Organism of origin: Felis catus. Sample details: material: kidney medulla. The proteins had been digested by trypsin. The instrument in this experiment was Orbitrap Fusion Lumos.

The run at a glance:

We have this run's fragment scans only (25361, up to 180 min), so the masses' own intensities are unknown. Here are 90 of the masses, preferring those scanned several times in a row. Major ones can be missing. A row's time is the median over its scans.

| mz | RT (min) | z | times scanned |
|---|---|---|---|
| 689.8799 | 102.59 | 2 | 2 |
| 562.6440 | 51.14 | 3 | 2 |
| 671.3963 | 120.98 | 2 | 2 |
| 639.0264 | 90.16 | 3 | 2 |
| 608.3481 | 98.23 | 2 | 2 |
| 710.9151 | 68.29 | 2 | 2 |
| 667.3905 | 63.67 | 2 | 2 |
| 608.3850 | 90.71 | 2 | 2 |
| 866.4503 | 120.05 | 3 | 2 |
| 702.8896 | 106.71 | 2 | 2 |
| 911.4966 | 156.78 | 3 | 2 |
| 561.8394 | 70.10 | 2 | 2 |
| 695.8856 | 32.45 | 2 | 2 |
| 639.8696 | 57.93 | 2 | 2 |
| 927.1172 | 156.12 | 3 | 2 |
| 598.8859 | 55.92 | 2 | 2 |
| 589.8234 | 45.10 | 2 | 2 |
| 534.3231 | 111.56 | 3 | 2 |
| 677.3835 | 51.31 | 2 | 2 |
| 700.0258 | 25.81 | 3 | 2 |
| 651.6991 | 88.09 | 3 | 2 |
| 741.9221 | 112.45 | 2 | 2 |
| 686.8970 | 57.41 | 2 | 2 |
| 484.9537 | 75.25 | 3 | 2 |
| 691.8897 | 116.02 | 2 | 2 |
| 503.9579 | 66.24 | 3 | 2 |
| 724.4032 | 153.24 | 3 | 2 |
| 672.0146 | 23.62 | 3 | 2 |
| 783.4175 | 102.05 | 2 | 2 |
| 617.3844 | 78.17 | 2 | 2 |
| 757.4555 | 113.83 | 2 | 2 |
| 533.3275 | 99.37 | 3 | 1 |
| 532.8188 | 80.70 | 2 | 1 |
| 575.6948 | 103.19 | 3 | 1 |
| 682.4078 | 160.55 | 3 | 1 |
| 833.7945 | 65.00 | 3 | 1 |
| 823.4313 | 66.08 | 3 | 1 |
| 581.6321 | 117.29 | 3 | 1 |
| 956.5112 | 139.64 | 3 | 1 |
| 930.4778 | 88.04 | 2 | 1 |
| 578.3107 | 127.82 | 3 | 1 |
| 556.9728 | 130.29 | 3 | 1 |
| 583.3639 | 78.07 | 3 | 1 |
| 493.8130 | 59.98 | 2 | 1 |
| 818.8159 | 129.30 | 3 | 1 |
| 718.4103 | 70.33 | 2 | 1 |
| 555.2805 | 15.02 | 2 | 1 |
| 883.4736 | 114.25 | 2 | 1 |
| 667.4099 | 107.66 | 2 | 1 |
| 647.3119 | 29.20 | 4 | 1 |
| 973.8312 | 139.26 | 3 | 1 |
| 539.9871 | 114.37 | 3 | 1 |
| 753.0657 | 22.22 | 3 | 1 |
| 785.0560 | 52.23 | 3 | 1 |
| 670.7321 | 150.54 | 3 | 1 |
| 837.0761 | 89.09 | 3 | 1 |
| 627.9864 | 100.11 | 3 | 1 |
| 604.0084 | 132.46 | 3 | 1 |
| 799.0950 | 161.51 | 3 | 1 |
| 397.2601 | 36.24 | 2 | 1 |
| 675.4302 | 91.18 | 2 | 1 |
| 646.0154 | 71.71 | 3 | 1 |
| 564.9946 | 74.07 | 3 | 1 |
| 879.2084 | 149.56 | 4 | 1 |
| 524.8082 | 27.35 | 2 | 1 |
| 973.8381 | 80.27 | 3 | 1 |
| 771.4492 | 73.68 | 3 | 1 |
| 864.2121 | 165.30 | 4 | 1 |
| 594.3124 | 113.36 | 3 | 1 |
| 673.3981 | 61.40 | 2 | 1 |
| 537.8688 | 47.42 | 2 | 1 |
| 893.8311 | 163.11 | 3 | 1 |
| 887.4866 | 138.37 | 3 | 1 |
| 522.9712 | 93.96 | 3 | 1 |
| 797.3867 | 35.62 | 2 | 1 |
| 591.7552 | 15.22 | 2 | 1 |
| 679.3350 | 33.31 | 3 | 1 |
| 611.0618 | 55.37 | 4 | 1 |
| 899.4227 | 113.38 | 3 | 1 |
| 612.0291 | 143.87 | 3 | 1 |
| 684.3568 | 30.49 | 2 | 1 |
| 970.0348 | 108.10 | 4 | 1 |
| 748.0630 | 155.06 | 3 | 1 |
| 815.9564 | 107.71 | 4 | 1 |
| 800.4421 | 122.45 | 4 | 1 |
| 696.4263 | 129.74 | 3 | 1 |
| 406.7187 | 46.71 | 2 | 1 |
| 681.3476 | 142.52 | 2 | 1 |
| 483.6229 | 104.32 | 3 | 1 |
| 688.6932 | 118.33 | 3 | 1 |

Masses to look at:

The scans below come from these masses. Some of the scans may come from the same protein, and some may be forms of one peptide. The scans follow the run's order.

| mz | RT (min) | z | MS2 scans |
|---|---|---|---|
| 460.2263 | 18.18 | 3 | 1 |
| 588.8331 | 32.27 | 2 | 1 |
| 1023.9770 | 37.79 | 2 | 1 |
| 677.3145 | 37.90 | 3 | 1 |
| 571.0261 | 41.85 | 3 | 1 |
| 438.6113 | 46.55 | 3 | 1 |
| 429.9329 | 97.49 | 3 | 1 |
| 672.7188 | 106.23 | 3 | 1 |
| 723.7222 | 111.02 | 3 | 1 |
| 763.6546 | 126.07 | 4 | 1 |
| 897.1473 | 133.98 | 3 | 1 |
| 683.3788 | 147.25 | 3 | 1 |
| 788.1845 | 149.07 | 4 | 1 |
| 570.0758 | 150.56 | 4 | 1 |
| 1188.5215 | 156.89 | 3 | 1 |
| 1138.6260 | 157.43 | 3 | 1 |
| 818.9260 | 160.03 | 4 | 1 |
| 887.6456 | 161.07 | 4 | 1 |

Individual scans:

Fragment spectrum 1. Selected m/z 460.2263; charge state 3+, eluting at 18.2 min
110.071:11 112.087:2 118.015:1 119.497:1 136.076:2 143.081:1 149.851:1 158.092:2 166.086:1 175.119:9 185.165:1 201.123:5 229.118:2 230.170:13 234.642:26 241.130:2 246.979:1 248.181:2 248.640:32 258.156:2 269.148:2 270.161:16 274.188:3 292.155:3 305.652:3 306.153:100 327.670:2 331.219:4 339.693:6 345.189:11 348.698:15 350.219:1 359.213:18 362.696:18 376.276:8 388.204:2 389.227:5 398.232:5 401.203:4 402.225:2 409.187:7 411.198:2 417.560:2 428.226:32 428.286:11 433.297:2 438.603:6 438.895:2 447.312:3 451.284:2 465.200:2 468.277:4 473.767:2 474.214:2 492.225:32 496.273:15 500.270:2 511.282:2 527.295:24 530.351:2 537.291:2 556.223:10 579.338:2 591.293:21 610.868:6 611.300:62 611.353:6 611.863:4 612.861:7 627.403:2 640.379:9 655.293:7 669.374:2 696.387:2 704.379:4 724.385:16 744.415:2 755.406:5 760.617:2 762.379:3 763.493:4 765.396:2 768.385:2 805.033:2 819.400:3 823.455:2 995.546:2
Candidates, best first: {"(tmt)-EHDLVM(ox)SM(ox)R": "almost certain"}
From: Fatty acid synthase (FASN, A0ABI7YDG3)
Peak annotations:
mz,ion
110.071,imm. H
112.087,imm. R-17
158.092,y1-17
175.119,y1
201.123,internal DL-28
229.118,internal DL
230.170,intact tag
248.640,b2(2+)
258.156,y2-64
306.153,b3(2+)
331.219,a1
345.189,y3-64
359.213,b1
362.696,b4(2+)
409.187,y3
438.895,p-64(3+)
468.277,a2
492.225,y4-64
496.273,b2
556.223,y4
591.293,y5-64
611.300,b3
655.293,y5
696.387,a4
704.379,y6-64
724.385,b4
819.400,y7-64
823.455,b5

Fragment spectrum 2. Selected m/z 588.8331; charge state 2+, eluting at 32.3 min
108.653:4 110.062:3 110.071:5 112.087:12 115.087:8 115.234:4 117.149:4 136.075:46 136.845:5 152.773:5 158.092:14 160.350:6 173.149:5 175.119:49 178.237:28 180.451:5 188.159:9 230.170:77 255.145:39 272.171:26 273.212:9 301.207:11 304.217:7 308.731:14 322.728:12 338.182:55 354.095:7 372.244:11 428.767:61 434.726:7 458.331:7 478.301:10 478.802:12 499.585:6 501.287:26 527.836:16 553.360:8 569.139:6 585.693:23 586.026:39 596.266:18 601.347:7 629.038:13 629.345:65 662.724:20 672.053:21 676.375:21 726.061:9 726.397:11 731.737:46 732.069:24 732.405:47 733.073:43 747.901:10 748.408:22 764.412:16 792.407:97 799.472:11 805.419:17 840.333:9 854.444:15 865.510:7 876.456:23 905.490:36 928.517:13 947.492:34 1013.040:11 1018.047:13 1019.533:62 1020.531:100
Candidates, best first: {"(tmt)-AAEQYIPR": "almost certain"}
From: Fatty acid synthase (FASN, A0ABI7YDG3)
Peak annotations:
mz,ion
112.087,imm. R-17
136.075,imm. Y
158.092,y1-17
175.119,y1
230.170,intact tag
255.145,y2-17
272.171,y2
273.212,a1
301.207,b1
372.244,b2
501.287,b3
601.347,a4
629.345,b4
676.375,y5
764.412,a5
792.407,b5
805.419,y6
876.456,y7
905.490,b6

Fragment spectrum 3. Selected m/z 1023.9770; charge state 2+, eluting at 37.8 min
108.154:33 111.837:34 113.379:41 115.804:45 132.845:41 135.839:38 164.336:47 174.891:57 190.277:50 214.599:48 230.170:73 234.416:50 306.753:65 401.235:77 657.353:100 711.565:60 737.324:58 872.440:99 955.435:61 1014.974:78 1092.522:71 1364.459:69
Candidates, best first: {"(tmt)-GNAGQTNYGFANSTMER": "highly likely"}
From: Fatty acid synthase (FASN, A0ABI7YDG3)
Peak annotations:
mz,ion
230.170,intact tag
401.235,b2
657.353,b5
737.324,y6
872.440,b7
955.435,y8
1014.974,p-18(2+)
1092.522,b9

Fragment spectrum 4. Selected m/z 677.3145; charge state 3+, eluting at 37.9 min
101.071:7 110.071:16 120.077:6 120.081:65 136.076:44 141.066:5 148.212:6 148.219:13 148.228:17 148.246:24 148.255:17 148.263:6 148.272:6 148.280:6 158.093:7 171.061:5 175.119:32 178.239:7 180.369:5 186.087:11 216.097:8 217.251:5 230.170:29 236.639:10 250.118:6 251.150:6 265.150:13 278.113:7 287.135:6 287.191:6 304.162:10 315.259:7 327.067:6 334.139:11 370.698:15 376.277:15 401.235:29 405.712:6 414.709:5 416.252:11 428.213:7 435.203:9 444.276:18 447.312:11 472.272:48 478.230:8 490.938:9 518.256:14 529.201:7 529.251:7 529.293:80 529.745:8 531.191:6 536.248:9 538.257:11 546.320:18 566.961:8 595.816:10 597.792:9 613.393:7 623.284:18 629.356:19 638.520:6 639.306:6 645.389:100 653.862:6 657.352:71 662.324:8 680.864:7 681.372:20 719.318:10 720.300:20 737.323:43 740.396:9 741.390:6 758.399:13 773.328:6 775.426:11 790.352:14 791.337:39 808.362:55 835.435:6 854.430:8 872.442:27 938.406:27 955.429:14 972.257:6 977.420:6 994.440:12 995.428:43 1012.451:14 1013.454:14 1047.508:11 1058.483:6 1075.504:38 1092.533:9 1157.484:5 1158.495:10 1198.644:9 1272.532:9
Candidates, best first: no confident match

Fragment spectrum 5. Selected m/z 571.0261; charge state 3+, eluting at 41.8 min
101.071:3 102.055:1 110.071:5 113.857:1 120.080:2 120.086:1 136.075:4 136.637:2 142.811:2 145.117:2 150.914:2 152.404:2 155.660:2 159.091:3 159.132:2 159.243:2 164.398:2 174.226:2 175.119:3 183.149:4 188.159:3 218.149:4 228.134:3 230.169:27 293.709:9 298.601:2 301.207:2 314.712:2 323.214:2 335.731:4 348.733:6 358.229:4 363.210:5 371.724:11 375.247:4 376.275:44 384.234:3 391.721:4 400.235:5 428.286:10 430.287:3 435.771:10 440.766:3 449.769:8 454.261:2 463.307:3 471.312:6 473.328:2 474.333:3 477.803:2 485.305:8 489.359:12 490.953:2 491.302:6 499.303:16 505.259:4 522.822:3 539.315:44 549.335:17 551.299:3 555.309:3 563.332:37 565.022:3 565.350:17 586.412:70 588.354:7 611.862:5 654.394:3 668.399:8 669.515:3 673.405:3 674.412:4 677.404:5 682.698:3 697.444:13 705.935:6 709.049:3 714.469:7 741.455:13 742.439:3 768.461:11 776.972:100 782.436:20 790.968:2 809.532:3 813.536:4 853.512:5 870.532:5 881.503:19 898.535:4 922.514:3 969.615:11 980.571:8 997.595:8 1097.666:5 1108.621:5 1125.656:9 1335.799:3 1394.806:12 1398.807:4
Candidates, best first: {"(tmt)-AGIRDGVVQPLK(tmt)": "almost certain"}
From: Fatty acid synthase (FASN, A0ABI7YDG3)
Peak annotations:
mz,ion
101.071,imm. Q
228.134,internal VQ
230.169,intact tag
293.709,y3(2+)
301.207,b1
358.229,b2
363.210,b5-17(2+)
371.724,b5(2+)
376.275,y1
391.721,b6-17(2+)
400.235,b6(2+)
440.766,b7-18(2+)
449.769,b7(2+)
471.312,b3
489.359,y2
499.303,b8(2+)
563.332,b9(2+)
565.022,p-18(3+)
565.350,p-17(3+)
586.412,y3
611.862,b10(2+)
668.399,b11(2+)
697.444,y4-17
705.935,y11(2+)
714.469,y4
742.439,b5
782.436,b6-17
813.536,y5
870.532,a7
881.503,b7-17
898.535,b7
980.571,b8-17
997.595,b8
1097.666,a9
1108.621,b9-17
1125.656,b9
1335.799,b11

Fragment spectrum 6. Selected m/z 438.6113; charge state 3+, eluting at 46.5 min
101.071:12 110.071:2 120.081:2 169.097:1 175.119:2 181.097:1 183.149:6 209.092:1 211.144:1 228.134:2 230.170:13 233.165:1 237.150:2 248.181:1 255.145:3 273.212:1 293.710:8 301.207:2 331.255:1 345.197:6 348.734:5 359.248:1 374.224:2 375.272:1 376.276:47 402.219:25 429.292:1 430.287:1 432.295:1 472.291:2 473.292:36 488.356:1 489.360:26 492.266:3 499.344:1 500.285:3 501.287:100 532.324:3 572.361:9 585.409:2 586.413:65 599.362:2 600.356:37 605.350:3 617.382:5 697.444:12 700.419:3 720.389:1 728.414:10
Against scan 5, this peptide measures about 397.24 Da lighter. Shared peaks include that scan's y1, y2, y3 and y3(2+). Shifted by that mass: scan 5's b5 to 345.197 (b1 here), b7 to 501.287 (b3 here), b8 to 600.356 (b4 here), b9 to 728.414 (b5 here).
Candidates, best first: {"(tmt)-DGVVQPLK(tmt)": "almost certain"}
From: Fatty acid synthase (FASN, A0ABI7YDG3)
Peak annotations:
mz,ion
101.071,imm. Q
183.149,internal PL-28
211.144,internal PL
228.134,internal VQ
230.170,intact tag
293.710,y3(2+)
345.197,b1
359.248,y1-17
374.224,a2
376.276,y1
402.219,b2
473.292,a3
489.360,y2
501.287,b3
572.361,a4
586.413,y3
600.356,b4
697.444,y4-17
700.419,a5
728.414,b5

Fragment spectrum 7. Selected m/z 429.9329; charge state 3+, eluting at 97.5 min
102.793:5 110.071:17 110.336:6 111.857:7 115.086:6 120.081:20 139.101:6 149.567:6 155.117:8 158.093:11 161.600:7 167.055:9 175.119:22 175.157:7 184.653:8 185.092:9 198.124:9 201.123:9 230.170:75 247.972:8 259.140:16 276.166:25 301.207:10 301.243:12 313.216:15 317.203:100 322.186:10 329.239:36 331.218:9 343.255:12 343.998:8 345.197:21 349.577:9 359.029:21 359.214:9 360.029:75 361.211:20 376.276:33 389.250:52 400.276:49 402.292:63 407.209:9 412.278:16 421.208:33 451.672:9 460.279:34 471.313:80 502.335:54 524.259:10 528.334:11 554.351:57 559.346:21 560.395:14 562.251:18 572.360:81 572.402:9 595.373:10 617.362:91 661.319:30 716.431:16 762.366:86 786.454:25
Candidates, best first: {"(tmt)-VAATVDLITR": "almost certain"}
From: Fatty acid synthase (FASN, A0ABI7YDG3)
Peak annotations:
mz,ion
158.093,y1-17
175.119,y1
230.170,intact tag
259.140,y2-17
276.166,y2
301.243,a1
329.239,b1
389.250,y3
400.276,b2
471.313,b3
502.335,y4
554.351,b4-18
572.360,b4
617.362,y5
716.431,y6
786.454,b6

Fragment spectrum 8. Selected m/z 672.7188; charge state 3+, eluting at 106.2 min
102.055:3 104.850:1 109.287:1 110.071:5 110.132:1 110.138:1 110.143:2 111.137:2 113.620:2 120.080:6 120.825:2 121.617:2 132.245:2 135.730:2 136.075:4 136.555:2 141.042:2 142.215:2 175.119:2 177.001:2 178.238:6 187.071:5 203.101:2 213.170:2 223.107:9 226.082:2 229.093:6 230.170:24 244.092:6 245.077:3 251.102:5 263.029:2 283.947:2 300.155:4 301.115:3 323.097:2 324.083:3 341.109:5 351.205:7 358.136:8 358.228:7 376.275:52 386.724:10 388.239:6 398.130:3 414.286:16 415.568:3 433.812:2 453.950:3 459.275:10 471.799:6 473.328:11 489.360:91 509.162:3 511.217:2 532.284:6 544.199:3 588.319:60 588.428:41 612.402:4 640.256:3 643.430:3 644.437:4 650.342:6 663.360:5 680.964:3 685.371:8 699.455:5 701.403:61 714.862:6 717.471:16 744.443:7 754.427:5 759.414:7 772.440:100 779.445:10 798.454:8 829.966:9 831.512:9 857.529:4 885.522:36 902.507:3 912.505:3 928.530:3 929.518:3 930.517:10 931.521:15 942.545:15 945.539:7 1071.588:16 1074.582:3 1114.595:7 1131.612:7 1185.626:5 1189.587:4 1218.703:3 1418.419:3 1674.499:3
Candidates, best first: {"(tmt)-QTPELFEDVVRPK(tmt)": "highly likely"}
From: Fatty acid synthase (FASN, A0ABI7YDG3)
Peak annotations:
mz,ion
102.055,imm. E
120.080,imm. F
230.170,intact tag
358.228,b1
376.275,y1
414.286,y5(2+)
459.275,b2
471.799,y6(2+)
473.328,y2
612.402,y3-17
685.371,b4
779.445,y11(2+)
798.454,b5
829.966,y12(2+)
1189.587,b8
1218.703,y8

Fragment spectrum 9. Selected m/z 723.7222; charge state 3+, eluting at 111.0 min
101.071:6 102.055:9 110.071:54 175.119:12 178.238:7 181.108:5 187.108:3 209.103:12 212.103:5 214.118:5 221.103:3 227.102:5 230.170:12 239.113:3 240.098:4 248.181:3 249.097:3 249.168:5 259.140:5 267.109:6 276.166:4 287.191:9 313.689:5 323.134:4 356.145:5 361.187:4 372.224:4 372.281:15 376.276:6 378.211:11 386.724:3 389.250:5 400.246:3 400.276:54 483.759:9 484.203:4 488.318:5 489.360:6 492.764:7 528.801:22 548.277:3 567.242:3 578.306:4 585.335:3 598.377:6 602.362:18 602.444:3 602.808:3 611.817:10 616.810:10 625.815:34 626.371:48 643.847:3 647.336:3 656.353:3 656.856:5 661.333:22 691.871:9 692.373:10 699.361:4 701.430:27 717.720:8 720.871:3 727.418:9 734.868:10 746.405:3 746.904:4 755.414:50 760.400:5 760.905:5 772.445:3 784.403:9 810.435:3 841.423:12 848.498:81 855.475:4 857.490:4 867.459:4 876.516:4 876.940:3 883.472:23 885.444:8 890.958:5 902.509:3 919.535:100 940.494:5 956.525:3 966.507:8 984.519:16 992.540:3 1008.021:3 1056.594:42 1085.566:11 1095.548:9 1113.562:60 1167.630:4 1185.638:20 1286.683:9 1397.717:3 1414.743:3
Candidates, best first: {"(tmt)-GLPEEQTEHAFVNVLTR": "almost certain"}
From: Fatty acid synthase (FASN, A0ABI7YDG3)
Peak annotations:
mz,ion
101.071,imm. Q
102.055,imm. E
110.071,imm. H
175.119,y1
181.108,internal HA-28
209.103,internal HA
214.118,internal VN
227.102,internal PE
230.170,intact tag
239.113,internal EH-28
249.097,internal EH-18
259.140,y2-17
267.109,internal EH
276.166,y2
287.191,b1
356.145,internal PEE
361.187,internal FVN
372.224,y3-17
372.281,a2
389.250,y3
400.276,b2
484.203,internal PEEQ
488.318,y4
528.801,y9(2+)
585.335,y5-17
598.377,a4
602.362,y5
616.810,b9-18(2+)
625.815,b9(2+)
626.371,b4
643.847,y11(2+)
661.333,b10(2+)
699.361,y12-17(2+)
701.430,y6
717.720,p-18(3+)
727.418,a5
734.868,b11(2+)
755.414,b5
784.403,b12(2+)
841.423,b13(2+)
848.498,y7
855.475,a6
883.472,b6
885.444,y15(2+)
890.958,b14(2+)
902.509,y8-17
919.535,y8
956.525,a7
966.507,b7-18
984.519,b7
1056.594,y9
1085.566,a8
1095.548,b8-18
1113.562,b8
1167.630,y10-18
1185.638,y10
1286.683,y11
1397.717,y12-17
1414.743,y12

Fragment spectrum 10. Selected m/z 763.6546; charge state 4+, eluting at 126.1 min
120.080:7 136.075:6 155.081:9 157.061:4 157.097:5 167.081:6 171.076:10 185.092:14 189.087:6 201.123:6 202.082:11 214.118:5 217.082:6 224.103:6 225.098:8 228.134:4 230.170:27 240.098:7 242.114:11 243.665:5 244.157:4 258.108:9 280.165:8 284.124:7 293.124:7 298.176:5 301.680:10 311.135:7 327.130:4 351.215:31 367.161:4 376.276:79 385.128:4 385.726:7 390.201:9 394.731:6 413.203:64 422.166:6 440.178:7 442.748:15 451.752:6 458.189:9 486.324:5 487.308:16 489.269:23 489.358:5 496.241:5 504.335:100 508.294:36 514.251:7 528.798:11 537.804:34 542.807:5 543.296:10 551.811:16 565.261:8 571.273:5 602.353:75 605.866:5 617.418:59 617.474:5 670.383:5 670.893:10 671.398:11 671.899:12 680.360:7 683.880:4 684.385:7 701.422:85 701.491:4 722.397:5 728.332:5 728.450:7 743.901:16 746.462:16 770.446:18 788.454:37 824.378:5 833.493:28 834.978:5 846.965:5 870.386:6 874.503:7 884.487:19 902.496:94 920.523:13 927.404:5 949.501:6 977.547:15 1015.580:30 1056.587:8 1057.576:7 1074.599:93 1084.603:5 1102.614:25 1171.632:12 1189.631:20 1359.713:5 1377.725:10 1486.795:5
Candidates, best first: {"(tmt)-C(cam)VLVSNLSSTSSTPSLDPGSSELQK(tmt)": "almost certain"}
From: Fatty acid synthase (FASN, A0ABI7YDG3)
Peak annotations:
mz,ion
155.081,internal PG
157.097,internal PS-28
167.081,internal PS-18
171.076,internal ST-18
185.092,internal PS
189.087,internal ST
201.123,internal LS
202.082,internal SN
217.082,internal SE
224.103,internal PGS-18
228.134,internal NL
230.170,intact tag
242.114,internal PGS
244.157,y2-17(2+)
280.165,internal PSL-18
298.176,internal PSL
376.276,y1
390.201,b1
413.203,internal PSLD
458.189,internal PGSSE
486.324,y2-18
487.308,y2-17
489.269,b2
504.335,y2
528.798,y8-18(2+)
537.804,y8(2+)
571.273,internal PGSSEL
602.353,b3
617.418,y3
701.422,b4
728.450,y4-18
743.901,y12(2+)
746.462,y4
770.446,b5-18
788.454,b5
833.493,y5
874.503,a6
884.487,b6-18
902.496,b6
920.523,y6
977.547,y7
1015.580,b7
1056.587,y8-18
1057.576,y8-17
1074.599,y8
1084.603,b8-18
1102.614,b8
1171.632,b9-18
1359.713,b11-18
1377.725,b11
1486.795,y12

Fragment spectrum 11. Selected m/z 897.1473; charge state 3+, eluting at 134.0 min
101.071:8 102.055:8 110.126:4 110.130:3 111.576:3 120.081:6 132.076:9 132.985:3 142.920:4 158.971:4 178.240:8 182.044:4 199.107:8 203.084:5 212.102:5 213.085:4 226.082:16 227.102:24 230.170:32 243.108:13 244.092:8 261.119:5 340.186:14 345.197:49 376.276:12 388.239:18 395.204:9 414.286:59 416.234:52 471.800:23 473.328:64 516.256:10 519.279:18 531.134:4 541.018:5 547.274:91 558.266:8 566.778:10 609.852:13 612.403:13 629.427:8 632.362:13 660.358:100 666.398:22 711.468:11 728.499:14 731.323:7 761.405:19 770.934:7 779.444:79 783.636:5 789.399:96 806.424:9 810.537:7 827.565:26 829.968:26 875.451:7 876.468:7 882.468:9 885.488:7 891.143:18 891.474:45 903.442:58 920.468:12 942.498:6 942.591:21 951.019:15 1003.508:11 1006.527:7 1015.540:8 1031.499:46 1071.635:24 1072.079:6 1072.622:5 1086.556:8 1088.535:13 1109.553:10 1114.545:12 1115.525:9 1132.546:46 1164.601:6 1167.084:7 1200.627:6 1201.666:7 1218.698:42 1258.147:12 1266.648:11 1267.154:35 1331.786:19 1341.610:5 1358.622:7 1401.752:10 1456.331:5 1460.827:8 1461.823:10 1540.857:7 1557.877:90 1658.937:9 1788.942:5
Relative to scan 8, the neutral mass is about 673.29 Da heavier. The peaks in common include scan 8's y1, y2, y5(2+), y6(2+), y8, y11(2+) and y12(2+). Moved by the same mass: scan 8's b1 to 1031.499 (b7 here), b2 to 1132.546 (b8 here).
Candidates, best first: {"(tmt)-DAMLENQTPELFEDVVRPK(tmt)": "almost certain"}
From: Fatty acid synthase (FASN, A0ABI7YDG3)
Peak annotations:
mz,ion
101.071,imm. Q
102.055,imm. E
120.081,imm. F
199.107,internal TP
203.084,internal AM
226.082,internal EN-18
227.102,internal PE
230.170,intact tag
243.108,internal NQ
244.092,internal EN
340.186,internal PEL
345.197,b1
376.276,y1
388.239,a2
414.286,y5(2+)
416.234,b2
471.800,y6(2+)
473.328,y2
519.279,a3
547.274,b3
609.852,y8(2+)
612.403,y3-17
629.427,y3
632.362,a4
660.358,b4
666.398,y9(2+)
711.468,y4-17
728.499,y4
731.323,internal PELFED
761.405,a5
770.934,y11-17(2+)
779.444,y11(2+)
789.399,b5
810.537,y5-17
827.565,y5
829.968,y12(2+)
875.451,a6
885.488,y13-17(2+)
891.143,p-18(3+)
891.474,p-17(3+)
903.442,b6
942.498,y14-17(2+)
942.591,y6
951.019,y14(2+)
1003.508,a7
1006.527,y15-18(2+)
1015.540,y15(2+)
1031.499,b7
1071.635,y7
1072.079,y16(2+)
1114.545,b8-18
1115.525,b8-17
1132.546,b8
1164.601,y18-17(2+)
1201.666,y8-17
1218.698,y8
1331.786,y9
1341.610,b10-17
1460.827,y10
1461.823,y10 iso1
1540.857,y11-17
1557.877,y11
1658.937,y12

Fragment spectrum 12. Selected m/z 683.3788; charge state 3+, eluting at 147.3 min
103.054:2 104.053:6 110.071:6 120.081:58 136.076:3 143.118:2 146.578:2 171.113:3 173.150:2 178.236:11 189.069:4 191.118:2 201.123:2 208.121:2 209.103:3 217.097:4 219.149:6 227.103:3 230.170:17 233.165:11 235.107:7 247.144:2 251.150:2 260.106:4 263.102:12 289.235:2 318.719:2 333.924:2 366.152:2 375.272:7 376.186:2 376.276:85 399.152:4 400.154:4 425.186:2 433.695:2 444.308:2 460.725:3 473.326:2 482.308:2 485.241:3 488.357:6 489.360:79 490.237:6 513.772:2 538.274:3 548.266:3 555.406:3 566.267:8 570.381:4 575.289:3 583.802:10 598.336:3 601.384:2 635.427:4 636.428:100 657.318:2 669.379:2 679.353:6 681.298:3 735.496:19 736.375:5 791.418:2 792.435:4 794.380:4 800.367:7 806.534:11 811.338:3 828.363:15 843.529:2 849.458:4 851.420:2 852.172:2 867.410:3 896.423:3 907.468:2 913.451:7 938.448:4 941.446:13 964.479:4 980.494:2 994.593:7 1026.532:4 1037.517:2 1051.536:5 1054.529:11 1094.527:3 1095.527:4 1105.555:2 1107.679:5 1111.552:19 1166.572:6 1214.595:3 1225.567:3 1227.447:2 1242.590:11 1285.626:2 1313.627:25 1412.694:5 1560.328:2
Candidates, best first: {"FDLSNNHLLGMAVFLK(tmt)": "almost certain"}
From: Fatty acid synthase (FASN, A0ABI7YDG3)
Peak annotations:
mz,ion
104.053,imm. M
110.071,imm. H
120.081,imm. F
143.118,internal LG-28
171.113,internal LG
189.069,internal GM
201.123,internal LS
219.149,internal VF-28
230.170,intact tag
235.107,a2
247.144,internal VF
251.150,internal HL
260.106,internal GMA
263.102,b2
318.719,y3(2+)
366.152,internal NNH
376.186,b3
376.276,y1
489.360,y2
636.428,y3
657.318,b12(2+)
735.496,y4
800.367,a7
806.534,y5
811.338,b7-17
828.363,b7
913.451,a8
941.446,b8
994.593,y7
1026.532,a9
1054.529,b9
1094.527,b10-17
1095.527,b10-17 iso1
1107.679,y8
1111.552,b10
1214.595,a11
1225.567,b11-17
1242.590,b11
1313.627,b12
1412.694,b13

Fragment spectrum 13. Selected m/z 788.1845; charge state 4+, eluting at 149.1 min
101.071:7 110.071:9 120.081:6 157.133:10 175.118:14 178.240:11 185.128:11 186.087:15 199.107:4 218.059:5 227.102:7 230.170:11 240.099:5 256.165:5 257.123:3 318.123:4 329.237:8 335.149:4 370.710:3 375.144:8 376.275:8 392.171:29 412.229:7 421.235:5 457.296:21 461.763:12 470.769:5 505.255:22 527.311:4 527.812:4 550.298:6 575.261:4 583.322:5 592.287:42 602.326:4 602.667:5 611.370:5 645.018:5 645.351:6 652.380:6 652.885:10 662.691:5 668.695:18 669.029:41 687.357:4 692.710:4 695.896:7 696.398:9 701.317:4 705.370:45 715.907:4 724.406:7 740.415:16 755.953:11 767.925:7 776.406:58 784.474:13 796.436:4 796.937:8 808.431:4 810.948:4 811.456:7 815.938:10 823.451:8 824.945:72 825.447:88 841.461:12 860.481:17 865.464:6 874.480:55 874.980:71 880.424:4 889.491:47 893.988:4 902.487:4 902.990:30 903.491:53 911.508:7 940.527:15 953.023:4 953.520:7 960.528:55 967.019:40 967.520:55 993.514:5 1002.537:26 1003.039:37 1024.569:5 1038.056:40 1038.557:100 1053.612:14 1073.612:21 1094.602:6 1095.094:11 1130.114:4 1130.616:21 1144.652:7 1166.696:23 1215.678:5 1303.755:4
Candidates, best first: {"(tmt)-VQPGETVLIHSGSGGVGQAAIAIALSLGC(cam)R as its M+2 isotope": "almost certain"}
From: Fatty acid synthase (FASN, A0ABI7YDG3)
Peak annotations:
mz,ion
101.071,imm. Q
110.071,imm. H
157.133,internal AI-28
175.118,y1
185.128,internal AI
186.087,internal GQ
218.059,internal GC(cam)
230.170,intact tag
256.165,internal AAI
257.123,internal GQA
318.123,y2-17
329.237,b1
335.149,y2
375.144,y3-17
392.171,y3
457.296,b2
505.255,y4
575.261,y5-17
592.287,y5
611.370,b4
652.380,b10(2+)
652.885,b10(2+) iso1
687.357,y6-18
695.896,b11(2+)
696.398,b11(2+) iso1
705.370,y6
724.406,b12(2+)
740.415,b5
767.925,b13(2+)
776.406,y7
796.436,b14(2+)
796.937,b14(2+) iso1
815.938,b15-18(2+)
823.451,b6-18
824.945,b15(2+)
825.447,b15(2+) iso1
841.461,b6
865.464,y27(3+)
874.480,b16(2+)
874.980,b16(2+) iso1
889.491,y8
893.988,b17-18(2+)
902.990,b17(2+)
903.491,b17(2+) iso1
940.527,b7
960.528,y9
967.019,b18(2+)
967.520,b18(2+) iso1
1002.537,b19(2+)
1003.039,b19(2+) iso1
1038.056,b20(2+)
1038.557,b20(2+) iso1
1053.612,b8
1073.612,y10
1094.602,b21(2+)
1095.094,b21(2+) iso1
1130.114,b22(2+)
1130.616,b22(2+) iso1
1144.652,y11
1166.696,b9
1215.678,y12
1303.755,b10

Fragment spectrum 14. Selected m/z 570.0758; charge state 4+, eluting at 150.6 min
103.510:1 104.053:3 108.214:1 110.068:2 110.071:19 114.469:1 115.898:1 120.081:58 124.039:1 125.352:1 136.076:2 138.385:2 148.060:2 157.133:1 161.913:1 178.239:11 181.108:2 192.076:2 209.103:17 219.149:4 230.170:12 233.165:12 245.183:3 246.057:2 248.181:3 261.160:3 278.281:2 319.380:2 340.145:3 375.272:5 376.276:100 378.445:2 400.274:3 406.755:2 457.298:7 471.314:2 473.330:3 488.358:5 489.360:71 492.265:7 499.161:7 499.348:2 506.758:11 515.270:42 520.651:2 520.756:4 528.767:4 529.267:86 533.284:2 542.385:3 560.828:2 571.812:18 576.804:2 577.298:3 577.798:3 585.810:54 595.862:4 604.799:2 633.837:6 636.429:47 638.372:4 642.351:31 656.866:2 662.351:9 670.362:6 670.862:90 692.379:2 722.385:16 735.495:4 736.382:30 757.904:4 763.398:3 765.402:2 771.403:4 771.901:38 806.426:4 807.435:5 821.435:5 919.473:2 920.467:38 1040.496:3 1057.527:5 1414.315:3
Compared with scan 12, this peptide measures about 229.16 Da heavier. The peaks in common include that scan's y1, y2, y3 and y4. Moved by the same mass, divided by the ion's charge: that scan's b2 to 492.265, b7 to 1057.527, b12(2+) to 771.901.
Candidates, best first: {"(tmt)-FDLSNNHLLGMAVFLK(tmt)": "almost certain"}
From: Fatty acid synthase (FASN, A0ABI7YDG3)
Peak annotations:
mz,ion
104.053,imm. M
110.071,imm. H
120.081,imm. F
230.170,intact tag
233.165,internal FL-28
245.183,y2(2+)
261.160,internal FL
376.276,y1
489.360,y2
492.265,b2
520.756,b7-17(2+)
529.267,b7(2+)
576.804,b8-18(2+)
577.298,b8-17(2+)
577.798,b8-17(2+) iso1
585.810,b8(2+)
633.837,b9-17(2+)
636.429,y3
642.351,b9(2+)
662.351,b10-17(2+)
670.862,b10(2+)
692.379,b4
735.495,y4
736.382,b11(2+)
771.901,b12(2+)
806.426,b5
821.435,b13(2+)
920.467,b6
1040.496,b7-17
1057.527,b7

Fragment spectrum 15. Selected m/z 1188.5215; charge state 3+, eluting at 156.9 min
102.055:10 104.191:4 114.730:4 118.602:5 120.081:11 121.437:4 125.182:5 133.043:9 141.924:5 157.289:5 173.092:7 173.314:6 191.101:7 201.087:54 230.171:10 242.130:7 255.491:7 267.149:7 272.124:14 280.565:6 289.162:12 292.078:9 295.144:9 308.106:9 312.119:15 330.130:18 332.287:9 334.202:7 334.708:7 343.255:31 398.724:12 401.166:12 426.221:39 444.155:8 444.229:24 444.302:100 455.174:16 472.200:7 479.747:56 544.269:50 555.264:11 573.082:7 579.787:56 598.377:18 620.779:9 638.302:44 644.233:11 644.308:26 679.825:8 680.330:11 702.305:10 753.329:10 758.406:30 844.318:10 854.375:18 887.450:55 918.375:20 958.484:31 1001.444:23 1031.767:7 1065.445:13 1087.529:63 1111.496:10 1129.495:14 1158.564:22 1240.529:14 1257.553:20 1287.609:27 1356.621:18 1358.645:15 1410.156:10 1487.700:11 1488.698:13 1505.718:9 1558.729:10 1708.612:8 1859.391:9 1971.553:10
Candidates, best first: {"(tmt)-LTPGC(cam)EAEAEAEAMC(cam)FFVQQFTDM(ox)EHNR": "almost certain"}
From: Fatty acid synthase (FASN, A0ABI7YDG3)
Peak annotations:
mz,ion
102.055,imm. E
120.081,imm. F
133.043,imm. C(cam)
230.171,intact tag
272.124,internal AEA
289.162,y2
312.119,internal EAE-18
330.130,internal EAE
343.255,b1
401.166,internal EAEA
426.221,y3
444.155,internal PGC(cam)E
444.302,b2
455.174,internal C(cam)FF
555.264,y4
598.377,b4
638.302,y5-64
644.233,internal PGC(cam)EAE
702.305,y5
753.329,y6-64
758.406,b5
854.375,y7-64
887.450,b6
918.375,y7
958.484,b7
1001.444,y8-64
1065.445,y8
1087.529,b8
1129.495,y9-64
1158.564,b9
1287.609,b10
1358.645,b11
1487.700,b12
1488.698,b12 iso1
1558.729,b13

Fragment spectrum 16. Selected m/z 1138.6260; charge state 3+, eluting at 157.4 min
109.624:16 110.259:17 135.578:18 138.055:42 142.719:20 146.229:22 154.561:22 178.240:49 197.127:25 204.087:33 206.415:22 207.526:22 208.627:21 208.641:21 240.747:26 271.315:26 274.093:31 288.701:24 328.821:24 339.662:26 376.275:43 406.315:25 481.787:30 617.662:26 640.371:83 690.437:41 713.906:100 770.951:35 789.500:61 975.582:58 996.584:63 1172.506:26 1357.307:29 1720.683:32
Candidates, best first: {"(tmt)-RPVLWDSPVFLPVEDPSFQWVNSLK(tmt)": "highly likely"}
From: Fatty acid synthase (FASN, A0ABI7YDG3)
Peak annotations:
mz,ion
197.127,internal PV
288.701,y3(2+)
376.275,y1
640.371,b9(2+)
690.437,y4
713.906,b10(2+)
789.500,y5
975.582,y6
996.584,b6

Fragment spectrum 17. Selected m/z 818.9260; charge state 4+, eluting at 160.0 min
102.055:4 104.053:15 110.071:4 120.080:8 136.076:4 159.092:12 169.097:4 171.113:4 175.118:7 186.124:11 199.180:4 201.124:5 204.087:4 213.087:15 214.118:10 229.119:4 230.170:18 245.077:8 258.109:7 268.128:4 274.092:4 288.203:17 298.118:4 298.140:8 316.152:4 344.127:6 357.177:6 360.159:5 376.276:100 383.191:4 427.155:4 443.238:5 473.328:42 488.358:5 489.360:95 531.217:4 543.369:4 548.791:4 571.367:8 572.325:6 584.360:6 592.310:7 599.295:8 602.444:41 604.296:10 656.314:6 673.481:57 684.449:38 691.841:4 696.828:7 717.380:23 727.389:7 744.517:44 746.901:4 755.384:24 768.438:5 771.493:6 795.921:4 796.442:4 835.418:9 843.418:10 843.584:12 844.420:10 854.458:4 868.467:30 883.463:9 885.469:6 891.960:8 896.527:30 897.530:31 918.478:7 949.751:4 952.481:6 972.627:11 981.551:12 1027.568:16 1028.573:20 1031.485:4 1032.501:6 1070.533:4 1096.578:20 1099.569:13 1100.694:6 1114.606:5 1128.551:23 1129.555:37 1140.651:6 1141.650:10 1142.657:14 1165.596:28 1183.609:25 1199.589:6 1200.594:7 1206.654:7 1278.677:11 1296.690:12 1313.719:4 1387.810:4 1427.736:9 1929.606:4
Candidates, best first: {"NVTFHGVLLDSLMDEGGNSWQEVAALLK(tmt)": "almost certain"}
From: Fatty acid synthase (FASN, A0ABI7YDG3)
Peak annotations:
mz,ion
102.055,imm. E
104.053,imm. M
110.071,imm. H
120.080,imm. F
159.092,imm. W
171.113,internal VA
186.124,a2
201.124,internal VT
214.118,b2
229.119,internal LD
230.170,intact tag
245.077,internal DE
258.109,internal QE
298.140,b3-17
316.152,internal LDS
357.177,internal QEV
360.159,internal LMD
376.276,y1
489.360,y2
531.217,internal SWQE
548.791,b10(2+)
592.310,b11(2+)
599.295,b5
602.444,y3
656.314,b6
673.481,y4
727.389,a7
744.517,y5
755.384,b7
843.584,y6
868.467,b8
972.627,y7
981.551,b9
1096.578,b10
1100.694,y8
1165.596,b11-18
1183.609,b11
1278.677,b12-18
1296.690,b12
1427.736,b13

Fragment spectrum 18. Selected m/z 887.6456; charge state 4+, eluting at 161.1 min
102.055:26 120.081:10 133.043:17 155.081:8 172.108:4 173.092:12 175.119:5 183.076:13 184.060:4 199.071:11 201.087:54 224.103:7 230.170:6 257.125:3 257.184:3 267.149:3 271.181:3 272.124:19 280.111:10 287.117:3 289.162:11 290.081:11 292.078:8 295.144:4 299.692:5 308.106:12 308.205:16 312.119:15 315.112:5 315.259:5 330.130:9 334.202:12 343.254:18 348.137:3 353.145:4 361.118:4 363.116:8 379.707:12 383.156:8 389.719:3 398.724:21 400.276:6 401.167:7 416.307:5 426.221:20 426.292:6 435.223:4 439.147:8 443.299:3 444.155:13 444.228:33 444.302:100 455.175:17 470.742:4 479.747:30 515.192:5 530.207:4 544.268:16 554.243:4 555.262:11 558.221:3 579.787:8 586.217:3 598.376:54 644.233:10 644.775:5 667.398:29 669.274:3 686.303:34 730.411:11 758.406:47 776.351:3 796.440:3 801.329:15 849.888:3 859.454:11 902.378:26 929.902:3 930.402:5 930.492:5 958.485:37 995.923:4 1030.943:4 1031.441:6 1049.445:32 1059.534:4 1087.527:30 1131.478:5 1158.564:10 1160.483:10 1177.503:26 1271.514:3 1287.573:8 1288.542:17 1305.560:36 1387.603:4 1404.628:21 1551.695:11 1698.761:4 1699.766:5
Against scan 15, this peptide measures about 15.99 Da lighter. Recurring here: that scan's b4, b5, b7, b8, b9, y2, y3 and y4. Moved by the same mass: that scan's y5 to 686.303, y7 to 902.378, y8 to 1049.445.
Candidates, best first: {"(tmt)-LTPGC(cam)EAEAEAEAMC(cam)FFVQQFTDMEHNR": "almost certain"}
From: Fatty acid synthase (FASN, A0ABI7YDG3)
Peak annotations:
mz,ion
102.055,imm. E
120.081,imm. F
133.043,imm. C(cam)
155.081,internal PG
173.092,internal EA-28
175.119,y1
183.076,internal EA-18
201.087,internal EA
230.170,intact tag
257.125,internal QQ
267.149,internal FF-28
272.124,internal AEA
280.111,internal C(cam)F-28
289.162,y2
290.081,internal C(cam)E
292.078,internal MC(cam)
295.144,internal FF
308.106,internal C(cam)F
312.119,internal EAE-18
315.112,internal PGC(cam)
315.259,a1
330.130,internal EAE
343.254,b1
361.118,internal C(cam)EA
363.116,internal AMC(cam)
401.167,y6(2+)
416.307,a2
426.221,y3
426.292,b2-18
439.147,internal MC(cam)F
444.155,internal PGC(cam)E
444.302,b2
455.175,internal C(cam)FF
515.192,internal PGC(cam)EA
554.243,internal C(cam)FFV
555.262,y4
586.217,internal MC(cam)FF
598.376,b4
644.233,internal PGC(cam)EAE
644.775,y10-17(2+)
669.274,y5-17
686.303,y5
730.411,a5
758.406,b5
776.351,y12(2+)
801.329,y6
849.888,y13(2+)
902.378,y7
929.902,y14(2+)
930.402,y14(2+) iso1
930.492,a7
958.485,b7
1030.943,y16(2+)
1031.441,y8-18
1049.445,y8
1059.534,a8
1087.527,b8
1158.564,b9
1160.483,y9-17
1177.503,y9
1288.542,y10-17
1305.560,y10
1387.603,y11-17
1404.628,y11
1551.695,y12
1698.761,y13
1699.766,y13 iso1

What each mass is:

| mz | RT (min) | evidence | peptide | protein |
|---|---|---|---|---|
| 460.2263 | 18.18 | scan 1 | (tmt)-EHDLVM(ox)SM(ox)R | FASN |
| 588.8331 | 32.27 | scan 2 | (tmt)-AAEQYIPR | FASN |
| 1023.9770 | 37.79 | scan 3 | (tmt)-GNAGQTNYGFANSTMER | FASN |
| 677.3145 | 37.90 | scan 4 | unknown | - |
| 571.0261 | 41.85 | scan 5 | (tmt)-AGIRDGVVQPLK(tmt) | FASN |
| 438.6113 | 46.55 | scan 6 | (tmt)-DGVVQPLK(tmt) | FASN |
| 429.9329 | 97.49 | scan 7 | (tmt)-VAATVDLITR | FASN |
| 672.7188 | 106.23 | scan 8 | (tmt)-QTPELFEDVVRPK(tmt) | FASN |
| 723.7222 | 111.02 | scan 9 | (tmt)-GLPEEQTEHAFVNVLTR | FASN |
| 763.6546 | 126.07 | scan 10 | (tmt)-C(cam)VLVSNLSSTSSTPSLDPGSSELQK(tmt) | FASN |
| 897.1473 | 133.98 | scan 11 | (tmt)-DAMLENQTPELFEDVVRPK(tmt) | FASN |
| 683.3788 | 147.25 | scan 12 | FDLSNNHLLGMAVFLK(tmt) | FASN |
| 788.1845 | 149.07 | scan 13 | (tmt)-VQPGETVLIHSGSGGVGQAAIAIALSLGC(cam)R as its M+2 isotope | FASN |
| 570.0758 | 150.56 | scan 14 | (tmt)-FDLSNNHLLGMAVFLK(tmt) | FASN |
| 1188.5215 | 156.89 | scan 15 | (tmt)-LTPGC(cam)EAEAEAEAMC(cam)FFVQQFTDM(ox)EHNR | FASN |
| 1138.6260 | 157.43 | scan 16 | (tmt)-RPVLWDSPVFLPVEDPSFQWVNSLK(tmt) | FASN |
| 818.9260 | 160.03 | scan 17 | NVTFHGVLLDSLMDEGGNSWQEVAALLK(tmt) | FASN |
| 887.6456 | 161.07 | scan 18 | (tmt)-LTPGC(cam)EAEAEAEAMC(cam)FFVQQFTDMEHNR | FASN |

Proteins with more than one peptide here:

- Scans 1, 2, 3, 5, 6, 7, 8, 9, 10, 11, 12, 13, 14, 15, 16, 17 and 18: 15 peptides of Fatty acid synthase (FASN, A0ABI7YDG3). These scans cover residues 1561-1585, 1626-1650, 1677-1693, 1820-1849, 1927-1982, 2132-2150, 2182-2198, 2325-2333, 2512-2539, 2554-2563 and 2586-2593 of its 2668 residues.